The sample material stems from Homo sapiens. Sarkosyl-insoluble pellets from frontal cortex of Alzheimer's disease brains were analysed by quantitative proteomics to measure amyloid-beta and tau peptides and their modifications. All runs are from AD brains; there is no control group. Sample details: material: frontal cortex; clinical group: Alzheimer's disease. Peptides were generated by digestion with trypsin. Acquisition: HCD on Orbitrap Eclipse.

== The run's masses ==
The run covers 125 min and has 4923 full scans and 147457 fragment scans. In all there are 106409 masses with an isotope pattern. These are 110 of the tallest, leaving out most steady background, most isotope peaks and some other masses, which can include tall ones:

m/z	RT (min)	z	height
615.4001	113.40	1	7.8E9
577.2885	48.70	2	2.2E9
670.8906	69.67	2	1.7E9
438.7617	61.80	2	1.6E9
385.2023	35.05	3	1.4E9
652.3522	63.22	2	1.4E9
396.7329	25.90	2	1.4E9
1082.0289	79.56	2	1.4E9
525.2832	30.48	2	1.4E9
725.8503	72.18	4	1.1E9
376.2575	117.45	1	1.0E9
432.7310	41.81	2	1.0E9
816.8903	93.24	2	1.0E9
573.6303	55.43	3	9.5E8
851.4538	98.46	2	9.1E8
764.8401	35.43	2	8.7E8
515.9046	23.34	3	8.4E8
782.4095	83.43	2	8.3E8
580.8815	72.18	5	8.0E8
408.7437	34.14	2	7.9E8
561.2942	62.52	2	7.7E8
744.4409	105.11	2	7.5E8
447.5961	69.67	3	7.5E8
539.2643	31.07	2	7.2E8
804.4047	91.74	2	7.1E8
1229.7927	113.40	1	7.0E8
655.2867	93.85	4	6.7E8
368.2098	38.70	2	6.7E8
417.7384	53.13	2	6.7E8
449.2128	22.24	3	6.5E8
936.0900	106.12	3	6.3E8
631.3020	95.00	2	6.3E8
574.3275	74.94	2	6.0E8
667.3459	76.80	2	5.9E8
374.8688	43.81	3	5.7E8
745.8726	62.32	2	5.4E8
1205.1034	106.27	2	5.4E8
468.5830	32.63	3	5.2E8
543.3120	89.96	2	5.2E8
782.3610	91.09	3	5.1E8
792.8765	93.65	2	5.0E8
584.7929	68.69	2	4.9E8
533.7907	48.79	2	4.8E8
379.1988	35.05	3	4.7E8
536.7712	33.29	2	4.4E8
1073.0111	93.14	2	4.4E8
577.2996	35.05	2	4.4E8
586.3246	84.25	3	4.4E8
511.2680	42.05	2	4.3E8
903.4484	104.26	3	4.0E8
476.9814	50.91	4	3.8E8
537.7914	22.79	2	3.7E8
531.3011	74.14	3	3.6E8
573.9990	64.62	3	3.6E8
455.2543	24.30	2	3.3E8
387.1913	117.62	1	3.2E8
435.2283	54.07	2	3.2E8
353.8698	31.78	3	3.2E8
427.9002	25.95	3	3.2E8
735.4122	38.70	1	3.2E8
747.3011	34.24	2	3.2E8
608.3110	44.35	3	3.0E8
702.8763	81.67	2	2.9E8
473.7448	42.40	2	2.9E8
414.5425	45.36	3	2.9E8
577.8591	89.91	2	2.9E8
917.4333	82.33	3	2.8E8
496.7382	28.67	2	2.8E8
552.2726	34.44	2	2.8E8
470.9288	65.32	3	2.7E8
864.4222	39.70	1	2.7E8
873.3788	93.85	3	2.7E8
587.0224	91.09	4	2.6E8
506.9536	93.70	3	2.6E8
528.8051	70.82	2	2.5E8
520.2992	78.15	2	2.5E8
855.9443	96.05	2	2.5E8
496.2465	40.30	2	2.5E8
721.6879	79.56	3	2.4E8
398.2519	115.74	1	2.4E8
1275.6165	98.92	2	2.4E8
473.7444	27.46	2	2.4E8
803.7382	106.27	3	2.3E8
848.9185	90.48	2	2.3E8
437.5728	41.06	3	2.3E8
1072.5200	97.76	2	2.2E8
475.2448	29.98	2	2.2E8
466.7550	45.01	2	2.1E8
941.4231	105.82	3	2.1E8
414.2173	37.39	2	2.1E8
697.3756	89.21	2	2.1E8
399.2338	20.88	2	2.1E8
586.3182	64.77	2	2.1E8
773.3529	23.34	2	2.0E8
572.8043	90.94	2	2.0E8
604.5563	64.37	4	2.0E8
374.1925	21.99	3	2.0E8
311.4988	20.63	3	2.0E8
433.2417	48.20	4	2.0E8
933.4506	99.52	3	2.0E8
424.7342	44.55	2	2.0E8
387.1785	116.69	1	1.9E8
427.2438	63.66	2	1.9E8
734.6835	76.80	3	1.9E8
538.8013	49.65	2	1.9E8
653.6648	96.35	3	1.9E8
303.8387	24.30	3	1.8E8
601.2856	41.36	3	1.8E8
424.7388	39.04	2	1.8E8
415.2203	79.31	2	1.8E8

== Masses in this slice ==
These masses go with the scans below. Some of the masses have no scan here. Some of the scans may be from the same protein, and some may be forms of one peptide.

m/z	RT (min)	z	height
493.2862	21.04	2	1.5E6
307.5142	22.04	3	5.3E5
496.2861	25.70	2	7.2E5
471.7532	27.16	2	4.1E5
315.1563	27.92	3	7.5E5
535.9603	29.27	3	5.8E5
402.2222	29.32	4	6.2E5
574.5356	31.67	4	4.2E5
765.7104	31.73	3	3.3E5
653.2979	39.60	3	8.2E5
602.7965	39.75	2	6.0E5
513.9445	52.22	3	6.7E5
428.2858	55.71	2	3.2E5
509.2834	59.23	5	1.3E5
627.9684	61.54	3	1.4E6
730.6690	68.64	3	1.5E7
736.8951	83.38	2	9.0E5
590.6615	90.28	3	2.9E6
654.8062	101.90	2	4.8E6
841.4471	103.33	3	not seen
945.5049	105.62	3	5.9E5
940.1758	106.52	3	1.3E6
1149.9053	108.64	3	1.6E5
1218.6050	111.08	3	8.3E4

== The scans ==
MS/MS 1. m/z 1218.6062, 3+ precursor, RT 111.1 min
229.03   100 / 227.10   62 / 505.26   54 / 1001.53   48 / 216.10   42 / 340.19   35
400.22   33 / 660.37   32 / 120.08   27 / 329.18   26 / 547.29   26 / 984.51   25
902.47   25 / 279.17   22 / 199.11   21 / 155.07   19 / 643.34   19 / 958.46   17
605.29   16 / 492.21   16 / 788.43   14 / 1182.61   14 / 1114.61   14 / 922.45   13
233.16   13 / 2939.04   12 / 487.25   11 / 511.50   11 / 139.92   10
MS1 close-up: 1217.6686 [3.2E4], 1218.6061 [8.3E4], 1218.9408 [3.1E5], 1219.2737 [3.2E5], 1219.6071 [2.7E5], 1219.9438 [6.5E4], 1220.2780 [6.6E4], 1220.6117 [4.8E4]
Fragment assignments:
279.17,y2 +LF
505.26,y4 +PE
216.10,b2 +TN
329.18,b3 +I
400.22,b4 +A
547.29,b5 +F
660.37,b6 +L
788.43,b7 +Q
902.47,b8 +N
1001.53,b9 +V
487.25,y4-H2O
958.46,y8-H2O
643.34,b6-NH3
984.51,b9-NH3
199.11,internal PE-CO
227.10,internal PE
340.19,internal PEL
492.21,internal DTQF
120.08,Imm-F
Proposed peptide: TNIAFLQNVLNNQQFLAGTVDTQFIDENPELF, fairly high
Source protein: Pyruvate carboxylase, mitochondrial (PC, P11498)

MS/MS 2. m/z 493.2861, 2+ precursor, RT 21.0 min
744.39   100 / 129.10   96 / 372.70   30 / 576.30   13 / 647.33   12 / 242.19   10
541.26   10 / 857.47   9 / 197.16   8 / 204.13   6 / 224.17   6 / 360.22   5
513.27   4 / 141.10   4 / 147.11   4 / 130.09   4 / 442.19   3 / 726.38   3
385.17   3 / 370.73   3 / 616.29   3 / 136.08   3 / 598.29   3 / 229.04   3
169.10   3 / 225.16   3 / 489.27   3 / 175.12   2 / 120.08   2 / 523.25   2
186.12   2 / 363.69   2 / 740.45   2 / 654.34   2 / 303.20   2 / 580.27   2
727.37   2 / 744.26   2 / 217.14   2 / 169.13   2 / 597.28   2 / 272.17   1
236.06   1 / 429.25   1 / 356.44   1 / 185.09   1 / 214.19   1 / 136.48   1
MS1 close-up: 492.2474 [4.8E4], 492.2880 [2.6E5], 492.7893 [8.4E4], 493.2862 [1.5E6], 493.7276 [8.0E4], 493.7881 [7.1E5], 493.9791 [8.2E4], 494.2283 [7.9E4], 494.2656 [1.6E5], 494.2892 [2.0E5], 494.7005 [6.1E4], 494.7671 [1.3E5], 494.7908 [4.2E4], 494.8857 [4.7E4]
Fragment assignments:
147.11,y1 +K
204.13,y2 +G
303.20,y3 +V
360.22,y4 +G
489.27,y5 +E
576.30,y6 +S
647.33,y7 +A
744.39,y8 +P
372.70,y8++
857.47,y9 +L
242.19,b2 +KL
129.10,y1-H2O
130.09,y1-NH3
186.12,y2-H2O
726.38,y8-H2O
363.69,y8-H2O++
224.17,b2-H2O
225.16,b2-NH3
141.10,internal PA-CO
169.10,internal PA
385.17,internal PASE
442.19,internal PASEG
541.26,internal PASEGV
Proposed peptide: KLPASEGVGK, high
Source protein: WD repeat-containing protein 7 (WDR7, Q9Y4E6)

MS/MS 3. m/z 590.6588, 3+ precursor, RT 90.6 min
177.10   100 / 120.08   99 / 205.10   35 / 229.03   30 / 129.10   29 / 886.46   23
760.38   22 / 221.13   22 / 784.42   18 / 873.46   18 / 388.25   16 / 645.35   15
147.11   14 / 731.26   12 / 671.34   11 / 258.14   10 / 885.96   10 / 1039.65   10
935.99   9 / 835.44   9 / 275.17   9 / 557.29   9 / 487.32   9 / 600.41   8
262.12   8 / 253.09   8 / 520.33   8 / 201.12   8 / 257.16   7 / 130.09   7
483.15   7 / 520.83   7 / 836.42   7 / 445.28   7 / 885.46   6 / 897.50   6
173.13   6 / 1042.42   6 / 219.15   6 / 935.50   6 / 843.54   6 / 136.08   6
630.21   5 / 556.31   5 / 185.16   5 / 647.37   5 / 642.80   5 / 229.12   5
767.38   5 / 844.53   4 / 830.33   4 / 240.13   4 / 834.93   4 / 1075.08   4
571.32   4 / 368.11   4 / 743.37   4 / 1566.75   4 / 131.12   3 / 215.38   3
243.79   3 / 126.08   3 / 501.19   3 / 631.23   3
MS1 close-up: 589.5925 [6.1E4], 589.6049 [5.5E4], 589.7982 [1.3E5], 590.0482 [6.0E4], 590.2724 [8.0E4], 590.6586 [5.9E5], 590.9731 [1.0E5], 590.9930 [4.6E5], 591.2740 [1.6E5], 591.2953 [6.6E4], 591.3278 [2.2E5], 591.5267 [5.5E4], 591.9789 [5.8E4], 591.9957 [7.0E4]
Fragment assignments:
147.11,y1 +K
445.28,y4 +ANI
645.35,y6 +AE
760.38,y7 +D
873.46,y8 +L
229.12,b2 +DL
557.29,b5 +KAE
671.34,b6 +N
784.42,b7 +L
897.50,b8 +L
129.10,y1-H2O
130.09,y1-NH3
556.31,y5-H2O
201.12,a2
Proposed peptide: DLKAENLLLDAEANIK, high
Source protein: MAP/microtubule affinity-regulating kinase 4 (MARK4, Q96L34)

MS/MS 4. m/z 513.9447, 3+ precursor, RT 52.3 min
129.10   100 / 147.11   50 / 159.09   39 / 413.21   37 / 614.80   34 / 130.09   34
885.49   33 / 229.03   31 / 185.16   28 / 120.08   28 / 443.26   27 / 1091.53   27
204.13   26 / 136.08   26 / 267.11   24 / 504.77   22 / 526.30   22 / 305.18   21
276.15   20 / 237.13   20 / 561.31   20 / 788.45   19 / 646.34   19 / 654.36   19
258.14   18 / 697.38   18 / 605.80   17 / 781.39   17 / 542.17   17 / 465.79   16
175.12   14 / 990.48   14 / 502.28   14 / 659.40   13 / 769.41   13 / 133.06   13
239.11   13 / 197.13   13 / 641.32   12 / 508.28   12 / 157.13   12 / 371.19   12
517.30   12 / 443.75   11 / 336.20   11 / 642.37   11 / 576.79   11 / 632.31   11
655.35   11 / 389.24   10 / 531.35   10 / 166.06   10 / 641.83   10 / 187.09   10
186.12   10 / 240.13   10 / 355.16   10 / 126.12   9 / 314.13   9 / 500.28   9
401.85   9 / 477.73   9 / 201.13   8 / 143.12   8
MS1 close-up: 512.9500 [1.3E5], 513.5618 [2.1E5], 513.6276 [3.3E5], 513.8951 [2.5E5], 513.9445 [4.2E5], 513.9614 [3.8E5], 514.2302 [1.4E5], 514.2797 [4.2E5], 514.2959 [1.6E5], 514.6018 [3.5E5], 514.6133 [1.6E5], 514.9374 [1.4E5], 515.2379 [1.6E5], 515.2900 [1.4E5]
Fragment assignments:
147.11,y1 +K
276.15,y2 +E
389.24,y3 +L
517.30,y4 +Q
646.34,y5 +E
990.48,y8 +AC(cam)I
1091.53,y9 +T
614.80,y10++ +H
781.39,b7
129.10,y1-H2O
130.09,y1-NH3
258.14,y2-H2O
500.28,y4-NH3
605.80,y10-H2O++
185.16,a2
336.20,internal VVH
371.19,internal IEQ
Proposed peptide: IVVHTAC(cam)IEQLEK, high
Source protein: Diacylglycerol kinase iota (DGKI, O75912)

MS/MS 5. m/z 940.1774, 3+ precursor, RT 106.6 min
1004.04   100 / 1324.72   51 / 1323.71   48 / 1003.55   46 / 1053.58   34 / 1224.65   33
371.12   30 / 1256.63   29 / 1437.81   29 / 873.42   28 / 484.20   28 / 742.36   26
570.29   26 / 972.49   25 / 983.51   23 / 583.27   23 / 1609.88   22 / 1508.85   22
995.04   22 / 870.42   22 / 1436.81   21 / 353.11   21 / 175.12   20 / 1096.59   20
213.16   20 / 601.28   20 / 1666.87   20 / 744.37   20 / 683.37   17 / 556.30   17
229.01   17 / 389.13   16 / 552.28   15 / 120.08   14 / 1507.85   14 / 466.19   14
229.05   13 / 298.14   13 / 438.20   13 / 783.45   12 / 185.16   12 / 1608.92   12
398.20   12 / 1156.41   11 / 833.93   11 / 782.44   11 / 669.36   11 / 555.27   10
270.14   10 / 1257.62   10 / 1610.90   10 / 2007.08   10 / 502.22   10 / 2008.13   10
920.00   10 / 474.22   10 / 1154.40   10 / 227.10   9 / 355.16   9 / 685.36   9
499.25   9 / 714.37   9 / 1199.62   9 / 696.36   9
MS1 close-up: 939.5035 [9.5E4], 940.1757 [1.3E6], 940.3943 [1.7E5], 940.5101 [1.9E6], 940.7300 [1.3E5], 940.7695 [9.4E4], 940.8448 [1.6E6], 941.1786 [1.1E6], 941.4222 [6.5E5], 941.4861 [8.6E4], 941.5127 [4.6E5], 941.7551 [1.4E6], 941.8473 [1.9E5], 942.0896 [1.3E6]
Fragment assignments:
175.12,y1 +R
556.30,y4 +HML
742.36,y6 +GE
870.42,y7 +Q
983.51,y8 +L
1096.59,y9 +L
1224.65,y10 +Q
1323.71,y11 +V
1436.81,y12 +I
1507.85,y13 +A
1608.92,y14 +T
1003.55,y18++
389.13,b4
502.22,b5 +I
601.28,b6 +V
714.37,b7 +I
270.14,y4-NH3++
995.04,y18-NH3++
371.12,b4-H2O
484.20,b5-H2O
583.27,b6-H2O
696.36,b7-H2O
474.22,a5
398.20,internal PATQ
499.25,internal PATQT
570.29,internal PATQTA
1004.04,y18++ iso1
1324.72,y11 iso1
1437.81,y12 iso1
1508.85,y13 iso1
Proposed peptide: EDGSIVIVPATQTAIVQLLQGEHMLR, high
Source protein: WD repeat-containing protein 7 (WDR7, Q9Y4E6)

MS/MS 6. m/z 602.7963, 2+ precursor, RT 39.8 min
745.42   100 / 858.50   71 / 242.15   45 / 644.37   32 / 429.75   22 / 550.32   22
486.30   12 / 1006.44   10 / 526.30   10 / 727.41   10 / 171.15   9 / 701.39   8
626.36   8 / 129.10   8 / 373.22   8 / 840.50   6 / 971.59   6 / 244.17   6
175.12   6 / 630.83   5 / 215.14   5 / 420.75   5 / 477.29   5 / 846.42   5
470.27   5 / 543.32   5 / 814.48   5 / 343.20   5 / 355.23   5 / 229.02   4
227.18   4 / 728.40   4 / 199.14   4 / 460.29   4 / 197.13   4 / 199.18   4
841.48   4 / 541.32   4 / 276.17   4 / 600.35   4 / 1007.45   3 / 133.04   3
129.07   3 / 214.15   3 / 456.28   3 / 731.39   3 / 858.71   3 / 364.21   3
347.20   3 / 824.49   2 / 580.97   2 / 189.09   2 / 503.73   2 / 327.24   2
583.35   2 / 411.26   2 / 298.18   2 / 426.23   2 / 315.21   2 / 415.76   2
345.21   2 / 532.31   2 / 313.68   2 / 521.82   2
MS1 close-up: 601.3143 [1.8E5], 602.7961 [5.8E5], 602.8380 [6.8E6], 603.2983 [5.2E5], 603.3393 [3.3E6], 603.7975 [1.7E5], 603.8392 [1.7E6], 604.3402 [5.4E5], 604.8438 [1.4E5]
Fragment assignments:
244.17,y2 +PK
345.21,y3 +T
731.39,y7
846.42,y8 +D
503.73,y9++ +C(cam)
199.14,b2 +VV
129.10,y1-H2O
171.15,a2
133.04,Imm-C(cam)
Proposed peptide: VVC(cam)DGTDLTPK, fairly high
Source protein: Diacylglycerol kinase iota (DGKI, O75912)

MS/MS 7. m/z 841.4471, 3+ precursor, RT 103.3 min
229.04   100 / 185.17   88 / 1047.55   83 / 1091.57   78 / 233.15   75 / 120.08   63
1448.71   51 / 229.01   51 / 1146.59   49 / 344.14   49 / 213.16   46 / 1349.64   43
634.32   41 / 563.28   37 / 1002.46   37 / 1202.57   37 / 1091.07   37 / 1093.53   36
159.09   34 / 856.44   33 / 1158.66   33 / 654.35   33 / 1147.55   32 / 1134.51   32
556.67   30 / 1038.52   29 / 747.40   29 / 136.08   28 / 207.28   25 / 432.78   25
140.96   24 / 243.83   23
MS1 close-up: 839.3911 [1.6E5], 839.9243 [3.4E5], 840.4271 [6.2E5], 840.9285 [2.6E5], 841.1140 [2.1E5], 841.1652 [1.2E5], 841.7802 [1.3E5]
Fragment assignments:
563.28,y5
634.32,y6 +A
747.40,y7 +I
1158.66,y11
1047.55,y20++
1091.07,y21++ +S
213.16,b2 +VL
1146.59,y22-NH3++
185.17,a2
1091.57,y21++ iso1
Proposed peptide: VLQSPVSSEDHAILQAVIAGDLMK at M+1, fairly high
Source protein: Diacylglycerol kinase iota (DGKI, O75912)

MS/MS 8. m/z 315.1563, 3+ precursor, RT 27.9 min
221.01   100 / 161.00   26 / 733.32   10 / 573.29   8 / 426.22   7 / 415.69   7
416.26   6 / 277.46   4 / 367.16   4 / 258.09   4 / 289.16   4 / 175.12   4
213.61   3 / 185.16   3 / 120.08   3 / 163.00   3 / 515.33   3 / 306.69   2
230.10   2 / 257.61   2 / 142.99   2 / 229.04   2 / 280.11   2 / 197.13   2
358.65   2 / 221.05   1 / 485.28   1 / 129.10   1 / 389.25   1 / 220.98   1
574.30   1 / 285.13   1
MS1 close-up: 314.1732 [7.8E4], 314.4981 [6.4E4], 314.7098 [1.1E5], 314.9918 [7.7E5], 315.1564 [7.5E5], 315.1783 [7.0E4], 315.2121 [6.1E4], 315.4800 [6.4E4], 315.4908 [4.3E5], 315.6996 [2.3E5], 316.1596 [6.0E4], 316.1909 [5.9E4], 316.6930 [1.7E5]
Fragment assignments:
175.12,y1 +R
289.16,y3 +GG
426.22,y4 +H
213.61,y4++
573.29,y5 +F
733.32,y6 +C(cam)
367.16,y6++
415.69,y7++ +P
277.46,y7+++
358.65,y6-NH3++
120.08,Imm-F
Proposed peptide: LPC(cam)FHGGR, high
Source protein: Contactin-associated protein 1 (CNTNAP1, P78357)

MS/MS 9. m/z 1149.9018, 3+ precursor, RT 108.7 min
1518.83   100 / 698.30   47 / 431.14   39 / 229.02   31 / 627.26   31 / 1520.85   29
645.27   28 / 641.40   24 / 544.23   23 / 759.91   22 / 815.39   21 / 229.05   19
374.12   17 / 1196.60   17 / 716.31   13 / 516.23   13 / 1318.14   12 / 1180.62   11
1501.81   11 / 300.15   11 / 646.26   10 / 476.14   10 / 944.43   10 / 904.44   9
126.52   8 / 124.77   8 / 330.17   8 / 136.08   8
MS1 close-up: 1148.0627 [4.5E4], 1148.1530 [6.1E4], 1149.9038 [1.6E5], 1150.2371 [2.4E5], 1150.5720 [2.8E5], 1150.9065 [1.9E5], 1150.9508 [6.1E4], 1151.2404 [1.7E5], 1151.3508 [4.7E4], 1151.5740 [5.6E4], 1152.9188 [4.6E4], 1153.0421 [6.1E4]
Fragment assignments:
641.40,y6
1180.62,y11
1518.83,y15
759.91,y15++
374.12,b3 +C(pyrocam)VM
431.14,b4 +G
544.23,b5 +I
645.27,b6 +T
716.31,b7 +A
815.39,b8 +V
944.43,b9 +E
1501.81,y15-NH3
627.26,b6-H2O
698.30,b7-H2O
516.23,a5
300.15,internal AVE
Proposed peptide: C(pyrocam)VMGITAVEILNAC(cam)DEAVPAAVDSLSHPAVNLK, low
Source protein: WD repeat-containing protein 7 (WDR7, Q9Y4E6), if the peptide is right

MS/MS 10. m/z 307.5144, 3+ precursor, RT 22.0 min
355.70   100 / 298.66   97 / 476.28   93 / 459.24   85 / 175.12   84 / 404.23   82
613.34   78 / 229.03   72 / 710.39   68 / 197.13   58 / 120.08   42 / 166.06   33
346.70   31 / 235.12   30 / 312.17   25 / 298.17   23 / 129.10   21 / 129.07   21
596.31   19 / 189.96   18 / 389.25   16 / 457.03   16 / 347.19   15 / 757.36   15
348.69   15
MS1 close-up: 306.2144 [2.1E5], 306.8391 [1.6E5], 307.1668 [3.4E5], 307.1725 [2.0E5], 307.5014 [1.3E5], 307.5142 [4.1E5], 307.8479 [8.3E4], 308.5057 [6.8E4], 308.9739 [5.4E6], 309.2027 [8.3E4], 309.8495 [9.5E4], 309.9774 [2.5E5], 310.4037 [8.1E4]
Fragment assignments:
175.12,y1 +R
389.25,y3 +TI
476.28,y4 +S
613.34,y5 +H
710.39,y6 +P
355.70,y6++
404.23,y7++ +P
298.17,y5-H2O++
346.70,y6-H2O++
235.12,internal PH
Proposed peptide: LPPHSTIR, high
Source protein: WD repeat-containing protein 7 (WDR7, Q9Y4E6)

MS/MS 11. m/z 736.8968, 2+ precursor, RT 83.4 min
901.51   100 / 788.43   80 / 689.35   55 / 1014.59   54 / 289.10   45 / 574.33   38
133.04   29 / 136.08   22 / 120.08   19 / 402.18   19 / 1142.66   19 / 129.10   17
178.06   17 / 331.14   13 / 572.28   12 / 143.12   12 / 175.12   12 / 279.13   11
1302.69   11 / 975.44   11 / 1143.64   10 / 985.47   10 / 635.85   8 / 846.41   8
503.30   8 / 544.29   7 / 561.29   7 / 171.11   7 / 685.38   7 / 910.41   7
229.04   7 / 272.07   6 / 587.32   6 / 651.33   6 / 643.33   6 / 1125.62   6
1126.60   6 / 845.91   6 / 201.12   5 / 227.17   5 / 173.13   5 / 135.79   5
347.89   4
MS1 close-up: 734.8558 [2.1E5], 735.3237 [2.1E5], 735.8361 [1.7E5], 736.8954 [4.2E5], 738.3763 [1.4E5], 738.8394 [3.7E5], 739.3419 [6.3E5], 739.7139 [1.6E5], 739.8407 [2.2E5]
Fragment assignments:
175.12,y1 +R
503.30,y5
574.33,y6 +A
689.35,y7 +D
788.43,y8 +V
901.51,y9 +L
1014.59,y10 +L
1142.66,y11 +Q
1302.69,y12 +C(cam)
171.11,b2 +AV
331.14,b3 +C(cam)
572.28,b5 +QL
685.38,b6 +L
1125.62,y11-NH3
643.33,y12-NH3++
143.12,a2
173.13,internal SL-CO
201.12,internal SL
227.17,internal LL
289.10,internal C(cam)Q
402.18,internal C(cam)QL
133.04,Imm-C(cam)
Proposed peptide: AVC(cam)QLLVDAGASLR, high
Source protein: Diacylglycerol kinase iota (DGKI, O75912)

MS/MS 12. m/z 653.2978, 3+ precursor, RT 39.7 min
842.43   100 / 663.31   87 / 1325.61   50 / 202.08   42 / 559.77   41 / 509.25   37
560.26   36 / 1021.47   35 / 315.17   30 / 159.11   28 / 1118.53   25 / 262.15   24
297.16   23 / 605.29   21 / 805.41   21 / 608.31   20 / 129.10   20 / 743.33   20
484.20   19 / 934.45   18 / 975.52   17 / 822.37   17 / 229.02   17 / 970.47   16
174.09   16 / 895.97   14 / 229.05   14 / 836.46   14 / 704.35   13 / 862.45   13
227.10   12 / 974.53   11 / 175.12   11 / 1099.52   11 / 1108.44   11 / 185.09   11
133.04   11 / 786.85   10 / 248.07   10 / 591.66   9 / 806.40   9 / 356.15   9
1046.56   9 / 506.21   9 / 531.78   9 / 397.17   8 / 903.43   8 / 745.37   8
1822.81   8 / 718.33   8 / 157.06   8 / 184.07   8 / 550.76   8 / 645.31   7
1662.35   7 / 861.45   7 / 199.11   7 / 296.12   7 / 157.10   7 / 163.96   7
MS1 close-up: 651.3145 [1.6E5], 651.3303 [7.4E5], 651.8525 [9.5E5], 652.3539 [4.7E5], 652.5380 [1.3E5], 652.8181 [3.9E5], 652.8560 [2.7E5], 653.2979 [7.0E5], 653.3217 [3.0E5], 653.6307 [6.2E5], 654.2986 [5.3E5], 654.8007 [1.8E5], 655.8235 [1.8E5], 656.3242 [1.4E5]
Fragment assignments:
175.12,y1 +R
509.25,y4 +GNY
608.31,y5 +V
745.37,y6 +H
842.43,y7 +P
970.47,y8 +Q
1099.52,y9 +E
1325.61,y11 +PE
663.31,y11++
743.33,y12++ +C(cam)
786.85,y13++ +S
822.37,y14++ +A
202.08,b2 +NS
315.17,b3 +I
184.07,b2-H2O
297.16,b3-H2O
174.09,a2
129.10,internal VG-CO
157.10,internal VG
199.11,internal PE-CO
227.10,internal PE
248.07,internal SC(cam)
356.15,internal PEE
484.20,internal PEEQ
133.04,Imm-C(cam)
Proposed peptide: NSIASC(cam)PEEQPHVGNYR, high
Source protein: MAP/microtubule affinity-regulating kinase 4 (MARK4, Q96L34)
Probably mixed in: SVPSETVVEDSR [z=2] - y2 262.15, y4 506.21, y5 605.29, y6 704.35, y9 1021.47, y10 1118.53

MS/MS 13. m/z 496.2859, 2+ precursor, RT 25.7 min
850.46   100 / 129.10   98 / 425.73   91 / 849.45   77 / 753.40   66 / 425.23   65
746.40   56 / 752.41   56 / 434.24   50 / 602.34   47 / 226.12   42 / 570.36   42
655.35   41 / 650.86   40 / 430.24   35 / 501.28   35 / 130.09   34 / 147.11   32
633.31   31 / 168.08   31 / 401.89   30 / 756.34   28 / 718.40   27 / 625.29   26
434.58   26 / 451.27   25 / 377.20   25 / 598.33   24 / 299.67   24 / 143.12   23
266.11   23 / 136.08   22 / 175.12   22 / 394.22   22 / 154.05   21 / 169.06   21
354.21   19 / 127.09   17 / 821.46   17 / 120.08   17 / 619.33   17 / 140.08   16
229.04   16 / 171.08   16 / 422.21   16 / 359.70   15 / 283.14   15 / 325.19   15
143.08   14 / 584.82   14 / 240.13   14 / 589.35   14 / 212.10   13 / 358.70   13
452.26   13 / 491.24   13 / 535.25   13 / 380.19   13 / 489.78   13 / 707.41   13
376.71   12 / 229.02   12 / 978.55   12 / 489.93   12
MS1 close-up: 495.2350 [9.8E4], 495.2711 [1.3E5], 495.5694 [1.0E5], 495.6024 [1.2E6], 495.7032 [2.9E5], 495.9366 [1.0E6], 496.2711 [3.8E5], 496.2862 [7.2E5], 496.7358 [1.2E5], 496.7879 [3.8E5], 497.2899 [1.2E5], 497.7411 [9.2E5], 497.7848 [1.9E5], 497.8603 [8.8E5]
Fragment assignments:
147.11,y1 +K
570.36,y5
707.41,y6 +H
354.21,y6++
821.46,y7 +N
422.21,b4
633.31,b6 +PN
746.40,b7 +I
129.10,y1-H2O
130.09,y1-NH3
143.12,a2
394.22,a4
718.40,a7
Proposed peptide: GLNHPNIVK, high
Source protein: MAP/microtubule affinity-regulating kinase 4 (MARK4, Q96L34)

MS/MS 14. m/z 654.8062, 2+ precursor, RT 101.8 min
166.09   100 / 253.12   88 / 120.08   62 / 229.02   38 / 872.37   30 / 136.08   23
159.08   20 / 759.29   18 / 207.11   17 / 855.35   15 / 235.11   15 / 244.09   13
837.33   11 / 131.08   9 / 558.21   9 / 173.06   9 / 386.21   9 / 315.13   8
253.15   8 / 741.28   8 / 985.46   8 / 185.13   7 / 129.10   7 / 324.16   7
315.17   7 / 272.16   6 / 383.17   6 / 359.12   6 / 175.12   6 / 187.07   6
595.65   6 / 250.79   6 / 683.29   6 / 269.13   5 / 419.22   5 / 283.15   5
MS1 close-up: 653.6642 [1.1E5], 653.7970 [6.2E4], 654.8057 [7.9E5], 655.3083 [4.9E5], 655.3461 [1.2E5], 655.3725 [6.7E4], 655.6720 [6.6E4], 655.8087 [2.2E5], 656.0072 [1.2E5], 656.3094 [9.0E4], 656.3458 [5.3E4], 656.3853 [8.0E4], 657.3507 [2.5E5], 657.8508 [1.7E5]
Fragment assignments: nothing assigned
Proposed peptide: no confident match

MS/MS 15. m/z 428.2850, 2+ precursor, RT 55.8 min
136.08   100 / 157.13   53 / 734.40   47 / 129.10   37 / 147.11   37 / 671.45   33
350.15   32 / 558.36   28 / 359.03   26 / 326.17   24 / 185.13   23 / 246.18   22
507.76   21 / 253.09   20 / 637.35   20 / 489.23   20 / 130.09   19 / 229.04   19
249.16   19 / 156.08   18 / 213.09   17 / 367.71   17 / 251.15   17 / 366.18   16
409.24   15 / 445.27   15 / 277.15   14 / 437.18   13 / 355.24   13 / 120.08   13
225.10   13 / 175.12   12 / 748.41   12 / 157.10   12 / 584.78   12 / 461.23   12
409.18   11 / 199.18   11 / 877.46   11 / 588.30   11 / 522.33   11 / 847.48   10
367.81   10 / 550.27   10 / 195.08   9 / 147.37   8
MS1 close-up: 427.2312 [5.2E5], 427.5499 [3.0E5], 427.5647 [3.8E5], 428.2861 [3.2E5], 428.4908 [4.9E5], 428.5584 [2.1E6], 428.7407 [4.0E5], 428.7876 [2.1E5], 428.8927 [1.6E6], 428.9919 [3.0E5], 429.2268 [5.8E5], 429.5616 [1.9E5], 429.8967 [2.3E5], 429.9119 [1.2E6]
Fragment assignments:
147.11,y1 +K
246.18,y2 +V
445.27,y4 +QA
558.36,y5 +I
671.45,y6 +L
185.13,b2 +AL
129.10,y1-H2O
130.09,y1-NH3
522.33,b5-NH3
157.13,a2
355.24,internal LIQ
Proposed peptide: ALLIQAVK, fairly high
Source protein: Tumor protein p63-regulated gene 1-like protein (TPRG1L, Q5T0D9)

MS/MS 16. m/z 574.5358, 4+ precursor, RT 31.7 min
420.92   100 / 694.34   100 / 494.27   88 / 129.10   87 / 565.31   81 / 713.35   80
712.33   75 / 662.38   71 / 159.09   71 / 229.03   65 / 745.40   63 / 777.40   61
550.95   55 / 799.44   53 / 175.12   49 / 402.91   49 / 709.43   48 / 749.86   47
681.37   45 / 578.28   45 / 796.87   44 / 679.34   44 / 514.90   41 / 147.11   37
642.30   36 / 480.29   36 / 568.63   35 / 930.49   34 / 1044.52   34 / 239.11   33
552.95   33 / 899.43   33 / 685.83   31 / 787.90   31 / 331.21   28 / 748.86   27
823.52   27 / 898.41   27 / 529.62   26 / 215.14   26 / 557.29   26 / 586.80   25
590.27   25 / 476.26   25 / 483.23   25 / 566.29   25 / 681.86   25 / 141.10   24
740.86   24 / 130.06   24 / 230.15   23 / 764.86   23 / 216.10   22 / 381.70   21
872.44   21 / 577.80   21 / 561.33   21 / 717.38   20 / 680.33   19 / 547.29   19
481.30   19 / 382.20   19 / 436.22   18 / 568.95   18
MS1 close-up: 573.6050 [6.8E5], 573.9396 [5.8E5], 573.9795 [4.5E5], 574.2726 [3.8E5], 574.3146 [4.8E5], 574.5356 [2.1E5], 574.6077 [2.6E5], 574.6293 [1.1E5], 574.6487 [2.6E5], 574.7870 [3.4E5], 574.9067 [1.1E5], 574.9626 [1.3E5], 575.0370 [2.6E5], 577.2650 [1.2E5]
Fragment assignments:
175.12,y1 +R
561.33,y5
662.38,y6 +T
799.44,y7 +H
930.49,y8 +M
1044.52,y9 +N
586.80,y10++ +Q
694.34,y12++ +SQ
239.11,b2 +HT
494.27,b5 +ALA
565.31,b6 +A
679.34,b7 +N
748.86,b14++
577.80,y10-H2O++
578.28,y10-NH3++
642.30,y11-NH3++
685.83,y12-NH3++
749.86,y13-NH3++
476.26,b5-H2O
381.70,b8-H2O++
382.20,b8-NH3++
Proposed peptide: HTALAANTQSQQNMHTTTLAR, high
Source protein: WD repeat-containing protein 7 (WDR7, Q9Y4E6)

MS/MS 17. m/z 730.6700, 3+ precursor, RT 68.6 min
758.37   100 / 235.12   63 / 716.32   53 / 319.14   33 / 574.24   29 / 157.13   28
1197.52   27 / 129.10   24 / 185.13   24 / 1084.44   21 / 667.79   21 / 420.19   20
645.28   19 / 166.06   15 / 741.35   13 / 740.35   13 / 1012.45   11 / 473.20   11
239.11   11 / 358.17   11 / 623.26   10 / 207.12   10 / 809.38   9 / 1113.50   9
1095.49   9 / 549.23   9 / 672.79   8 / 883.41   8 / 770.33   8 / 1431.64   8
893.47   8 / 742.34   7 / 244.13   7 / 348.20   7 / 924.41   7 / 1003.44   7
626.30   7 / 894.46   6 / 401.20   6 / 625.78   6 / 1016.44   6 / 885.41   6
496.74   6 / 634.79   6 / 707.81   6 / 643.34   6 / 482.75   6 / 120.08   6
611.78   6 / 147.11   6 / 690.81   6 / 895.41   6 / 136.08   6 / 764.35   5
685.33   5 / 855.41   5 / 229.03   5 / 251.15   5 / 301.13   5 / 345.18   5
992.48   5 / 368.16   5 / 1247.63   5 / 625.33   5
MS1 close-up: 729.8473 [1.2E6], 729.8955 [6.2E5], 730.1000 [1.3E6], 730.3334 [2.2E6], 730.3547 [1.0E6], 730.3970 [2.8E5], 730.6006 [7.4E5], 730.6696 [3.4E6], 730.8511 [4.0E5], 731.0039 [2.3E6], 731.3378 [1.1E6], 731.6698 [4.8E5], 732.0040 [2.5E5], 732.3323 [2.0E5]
Fragment assignments:
147.11,y1 +K
1012.45,y9
707.81,y13++
764.35,y14++ +I
129.10,y1-H2O
645.28,b6-H2O
758.37,b7-H2O
120.08,Imm-F
136.08,Imm-Y
Proposed peptide: DVYDGLITPGM(ox)LC(cam)AGFMEGK, very low
Source protein: Transmembrane protease serine 11F (TMPRSS11F, Q6ZWK6), if the peptide is right

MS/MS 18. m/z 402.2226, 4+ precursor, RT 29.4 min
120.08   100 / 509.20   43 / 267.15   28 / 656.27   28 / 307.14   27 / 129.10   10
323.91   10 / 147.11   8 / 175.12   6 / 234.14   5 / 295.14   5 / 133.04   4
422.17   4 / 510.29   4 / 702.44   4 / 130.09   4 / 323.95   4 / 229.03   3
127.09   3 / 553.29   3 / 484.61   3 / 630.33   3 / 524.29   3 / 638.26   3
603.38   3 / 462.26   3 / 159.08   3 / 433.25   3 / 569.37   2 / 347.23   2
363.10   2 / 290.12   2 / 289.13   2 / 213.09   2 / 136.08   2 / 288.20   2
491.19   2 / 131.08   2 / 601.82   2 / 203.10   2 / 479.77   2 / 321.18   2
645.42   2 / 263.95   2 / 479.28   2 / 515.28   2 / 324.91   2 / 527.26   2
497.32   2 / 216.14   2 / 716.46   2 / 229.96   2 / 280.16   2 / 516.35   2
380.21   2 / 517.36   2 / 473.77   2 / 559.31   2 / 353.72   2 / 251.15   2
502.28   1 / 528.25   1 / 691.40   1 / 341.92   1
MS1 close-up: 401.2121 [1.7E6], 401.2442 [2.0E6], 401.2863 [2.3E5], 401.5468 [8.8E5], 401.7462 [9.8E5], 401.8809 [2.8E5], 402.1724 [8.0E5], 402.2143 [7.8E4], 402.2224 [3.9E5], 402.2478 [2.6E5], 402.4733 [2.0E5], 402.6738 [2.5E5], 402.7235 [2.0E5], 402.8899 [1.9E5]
Fragment assignments:
147.11,y1 +K
234.14,y2 +S
347.23,y3 +L
462.26,y4 +D
559.31,y5 +P
280.16,y5++
484.61,y13+++
473.77,b9++
524.29,b10++ +T
630.33,b12++ +PD
129.10,y1-H2O
130.09,y1-NH3
216.14,y2-H2O
515.28,b10-H2O++
127.09,a2
Proposed peptide: GPTRPPRPSTPDLSK, fairly high
Source protein: WD repeat-containing protein 7 (WDR7, Q9Y4E6)

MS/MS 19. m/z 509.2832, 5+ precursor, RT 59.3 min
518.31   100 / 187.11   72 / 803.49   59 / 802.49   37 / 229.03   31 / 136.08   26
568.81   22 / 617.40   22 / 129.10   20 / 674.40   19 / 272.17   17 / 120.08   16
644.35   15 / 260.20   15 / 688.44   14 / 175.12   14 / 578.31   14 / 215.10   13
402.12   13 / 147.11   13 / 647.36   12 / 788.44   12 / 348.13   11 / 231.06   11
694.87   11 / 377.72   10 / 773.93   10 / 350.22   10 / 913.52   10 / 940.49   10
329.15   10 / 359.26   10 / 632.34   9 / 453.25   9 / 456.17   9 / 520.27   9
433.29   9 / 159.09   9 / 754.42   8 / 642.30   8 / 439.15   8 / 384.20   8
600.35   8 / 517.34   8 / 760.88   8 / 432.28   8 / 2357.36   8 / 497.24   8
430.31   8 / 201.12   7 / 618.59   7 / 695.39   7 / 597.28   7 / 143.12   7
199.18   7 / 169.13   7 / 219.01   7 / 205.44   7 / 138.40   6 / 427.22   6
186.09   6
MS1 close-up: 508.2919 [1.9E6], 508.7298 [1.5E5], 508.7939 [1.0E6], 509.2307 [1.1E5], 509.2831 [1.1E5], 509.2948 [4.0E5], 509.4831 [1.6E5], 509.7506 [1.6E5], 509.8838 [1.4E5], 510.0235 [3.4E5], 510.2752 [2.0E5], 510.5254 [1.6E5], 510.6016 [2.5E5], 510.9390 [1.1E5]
Fragment assignments:
175.12,y1 +R
272.17,y2 +P
600.35,y5 +AKE
754.42,y7 +GP
377.72,y7++
940.49,y9 +AN(deam)
568.81,y11++ +PV
773.93,y15++
788.44,b8
647.36,b13++
695.39,b14-NH3++
Proposed peptide: AGLQHLAPAHPLSLPVAN(deam)GPAKEPR, fairly high
Source protein: Diacylglycerol kinase iota (DGKI, O75912)

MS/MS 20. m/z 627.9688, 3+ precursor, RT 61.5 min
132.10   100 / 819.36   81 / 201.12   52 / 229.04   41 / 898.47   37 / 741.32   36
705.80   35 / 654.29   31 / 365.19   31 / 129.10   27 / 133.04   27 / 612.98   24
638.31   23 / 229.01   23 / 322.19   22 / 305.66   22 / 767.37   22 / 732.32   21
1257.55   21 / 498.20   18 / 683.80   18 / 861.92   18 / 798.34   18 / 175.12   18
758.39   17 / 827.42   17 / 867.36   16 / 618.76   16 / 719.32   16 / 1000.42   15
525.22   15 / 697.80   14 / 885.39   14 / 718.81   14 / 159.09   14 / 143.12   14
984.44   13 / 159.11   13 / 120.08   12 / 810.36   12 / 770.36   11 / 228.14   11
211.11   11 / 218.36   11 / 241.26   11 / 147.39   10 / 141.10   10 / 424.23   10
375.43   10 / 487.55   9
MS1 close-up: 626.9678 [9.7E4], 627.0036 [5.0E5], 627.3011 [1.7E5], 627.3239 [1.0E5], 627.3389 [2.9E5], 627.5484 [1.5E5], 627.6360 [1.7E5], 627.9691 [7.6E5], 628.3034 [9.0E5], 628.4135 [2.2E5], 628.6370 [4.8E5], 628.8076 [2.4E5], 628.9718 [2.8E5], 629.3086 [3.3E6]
Fragment assignments:
132.10,y1 +L
827.42,y8
898.47,y9 +A
228.14,b2 +VQ
365.19,b3 +H
525.22,b4 +C(cam)
638.31,b5 +I
798.34,b6 +C(cam)
984.44,b8 +SV
1257.55,b11 +ASD
697.80,b12++ +H
741.32,b13++ +S
819.36,b15++ +VG
211.11,b2-NH3
867.36,b7-H2O
732.32,b13-H2O++
810.36,b15-H2O++
133.04,Imm-C(cam)
Proposed peptide: VQHC(cam)IC(cam)SVASDHSVGLL, high
Source protein: WD repeat-containing protein 7 (WDR7, Q9Y4E6)

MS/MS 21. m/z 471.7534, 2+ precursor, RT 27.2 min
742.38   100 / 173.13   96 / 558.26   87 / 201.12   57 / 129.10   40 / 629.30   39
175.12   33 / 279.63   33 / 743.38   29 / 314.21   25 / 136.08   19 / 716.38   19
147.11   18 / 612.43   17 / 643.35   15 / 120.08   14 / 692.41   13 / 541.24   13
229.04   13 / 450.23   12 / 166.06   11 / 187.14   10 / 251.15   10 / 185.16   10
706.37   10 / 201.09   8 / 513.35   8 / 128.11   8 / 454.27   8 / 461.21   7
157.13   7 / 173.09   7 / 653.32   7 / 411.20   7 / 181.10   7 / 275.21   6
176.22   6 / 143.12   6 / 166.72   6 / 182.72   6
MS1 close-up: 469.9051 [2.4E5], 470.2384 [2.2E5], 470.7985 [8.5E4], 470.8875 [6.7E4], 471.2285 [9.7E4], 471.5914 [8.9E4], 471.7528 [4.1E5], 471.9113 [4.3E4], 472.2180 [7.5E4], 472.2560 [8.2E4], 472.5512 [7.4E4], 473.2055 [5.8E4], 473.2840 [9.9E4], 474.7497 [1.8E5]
Fragment assignments:
175.12,y1 +R
461.21,y4 +GND
558.26,y5 +P
279.63,y5++
629.30,y6 +A
742.38,y7 +L
201.12,b2 +TV
314.21,b3 +L
541.24,y5-NH3
173.13,a2
Proposed peptide: TVLAPGNDR, high
Source protein: MAP/microtubule affinity-regulating kinase 4 (MARK4, Q96L34)

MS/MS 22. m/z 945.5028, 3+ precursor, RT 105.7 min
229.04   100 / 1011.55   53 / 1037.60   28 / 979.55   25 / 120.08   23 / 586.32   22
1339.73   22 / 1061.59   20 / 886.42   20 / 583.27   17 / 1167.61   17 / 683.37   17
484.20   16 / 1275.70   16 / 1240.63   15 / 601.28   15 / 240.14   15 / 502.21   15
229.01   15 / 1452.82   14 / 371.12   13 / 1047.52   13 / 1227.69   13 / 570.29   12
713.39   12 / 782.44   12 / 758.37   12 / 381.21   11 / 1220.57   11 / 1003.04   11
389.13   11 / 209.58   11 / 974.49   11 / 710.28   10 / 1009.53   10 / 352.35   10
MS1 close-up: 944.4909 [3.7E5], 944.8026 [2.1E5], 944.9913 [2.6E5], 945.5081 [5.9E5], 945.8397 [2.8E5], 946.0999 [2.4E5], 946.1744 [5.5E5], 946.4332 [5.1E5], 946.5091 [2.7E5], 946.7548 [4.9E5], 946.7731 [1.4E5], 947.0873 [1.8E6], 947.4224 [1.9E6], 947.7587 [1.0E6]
Compared with scan 5, this peptide measures about 15.98 Da heavier. The peaks in common include that scan's b4, b5 and b6. Shifted by that mass, divided by the ion's charge: scan 5's y10 to 1240.63, y18++ to 1011.55.
Fragment assignments:
758.37,y6
886.42,y7 +Q
1240.63,y10 +QLL
1339.73,y11 +V
1452.82,y12 +I
1011.55,y18++
389.13,b4
502.21,b5 +I
601.28,b6 +V
979.55,y18-CH4SO++
1003.04,y18-NH3++
371.12,b4-H2O
484.20,b5-H2O
583.27,b6-H2O
570.29,internal PATQTA
Proposed peptide: EDGSIVIVPATQTAIVQLLQGEHM(ox)LR, fairly high
Source protein: WD repeat-containing protein 7 (WDR7, Q9Y4E6)

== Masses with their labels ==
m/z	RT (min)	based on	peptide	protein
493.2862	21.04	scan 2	KLPASEGVGK	WDR7
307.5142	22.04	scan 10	LPPHSTIR	WDR7
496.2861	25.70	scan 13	GLNHPNIVK	MARK4
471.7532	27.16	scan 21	TVLAPGNDR	MARK4
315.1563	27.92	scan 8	LPC(cam)FHGGR	CNTNAP1
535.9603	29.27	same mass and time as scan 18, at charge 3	GPTRPPRPSTPDLSK	WDR7
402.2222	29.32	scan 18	GPTRPPRPSTPDLSK	WDR7
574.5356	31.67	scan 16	HTALAANTQSQQNMHTTTLAR	WDR7
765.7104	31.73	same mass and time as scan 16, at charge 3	HTALAANTQSQQNMHTTTLAR	WDR7
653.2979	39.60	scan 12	NSIASC(cam)PEEQPHVGNYR	MARK4
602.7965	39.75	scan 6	VVC(cam)DGTDLTPK	DGKI
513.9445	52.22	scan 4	IVVHTAC(cam)IEQLEK	DGKI
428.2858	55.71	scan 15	ALLIQAVK	TPRG1L
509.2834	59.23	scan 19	AGLQHLAPAHPLSLPVAN(deam)GPAKEPR	DGKI
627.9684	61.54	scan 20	VQHC(cam)IC(cam)SVASDHSVGLL	WDR7
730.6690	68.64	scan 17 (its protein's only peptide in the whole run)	DVYDGLITPGM(ox)LC(cam)AGFMEGK (only a guess)	TMPRSS11F, if the peptide is right (rests on one peptide)
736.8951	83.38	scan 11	AVC(cam)QLLVDAGASLR	DGKI
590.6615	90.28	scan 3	DLKAENLLLDAEANIK	MARK4
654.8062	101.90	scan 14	no label	-
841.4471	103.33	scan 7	VLQSPVSSEDHAILQAVIAGDLMK at M+1	DGKI
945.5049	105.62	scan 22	EDGSIVIVPATQTAIVQLLQGEHM(ox)LR	WDR7
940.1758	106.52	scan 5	EDGSIVIVPATQTAIVQLLQGEHMLR	WDR7
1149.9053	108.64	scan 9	C(pyrocam)VMGITAVEILNAC(cam)DEAVPAAVDSLSHPAVNLK (only a guess)	WDR7, if the peptide is right
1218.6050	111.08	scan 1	TNIAFLQNVLNNQQFLAGTVDTQFIDENPELF	PC

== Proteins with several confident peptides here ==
- Scans 2, 5, 10, 16, 18, 20 and 22: 6 peptides of WD repeat-containing protein 7 (WDR7, Q9Y4E6). These scans cover residues 426-451, 529-545, 868-877, 917-931, 1191-1198 and 1281-1301 of its 1490 residues. Scan 9 may belong here too.
- Scans 3, 12, 13 and 21: 4 peptides of MAP/microtubule affinity-regulating kinase 4 (MARK4, Q96L34). These scans cover residues 5-13, 44-60, 112-120 and 181-196 of its 752 residues.
- Scans 4, 6, 7, 11 and 19: 5 peptides of Diacylglycerol kinase iota (DGKI, O75912). These scans cover residues 140-164, 215-227, 586-596, 910-933 and 1001-1014 of its 1057 residues.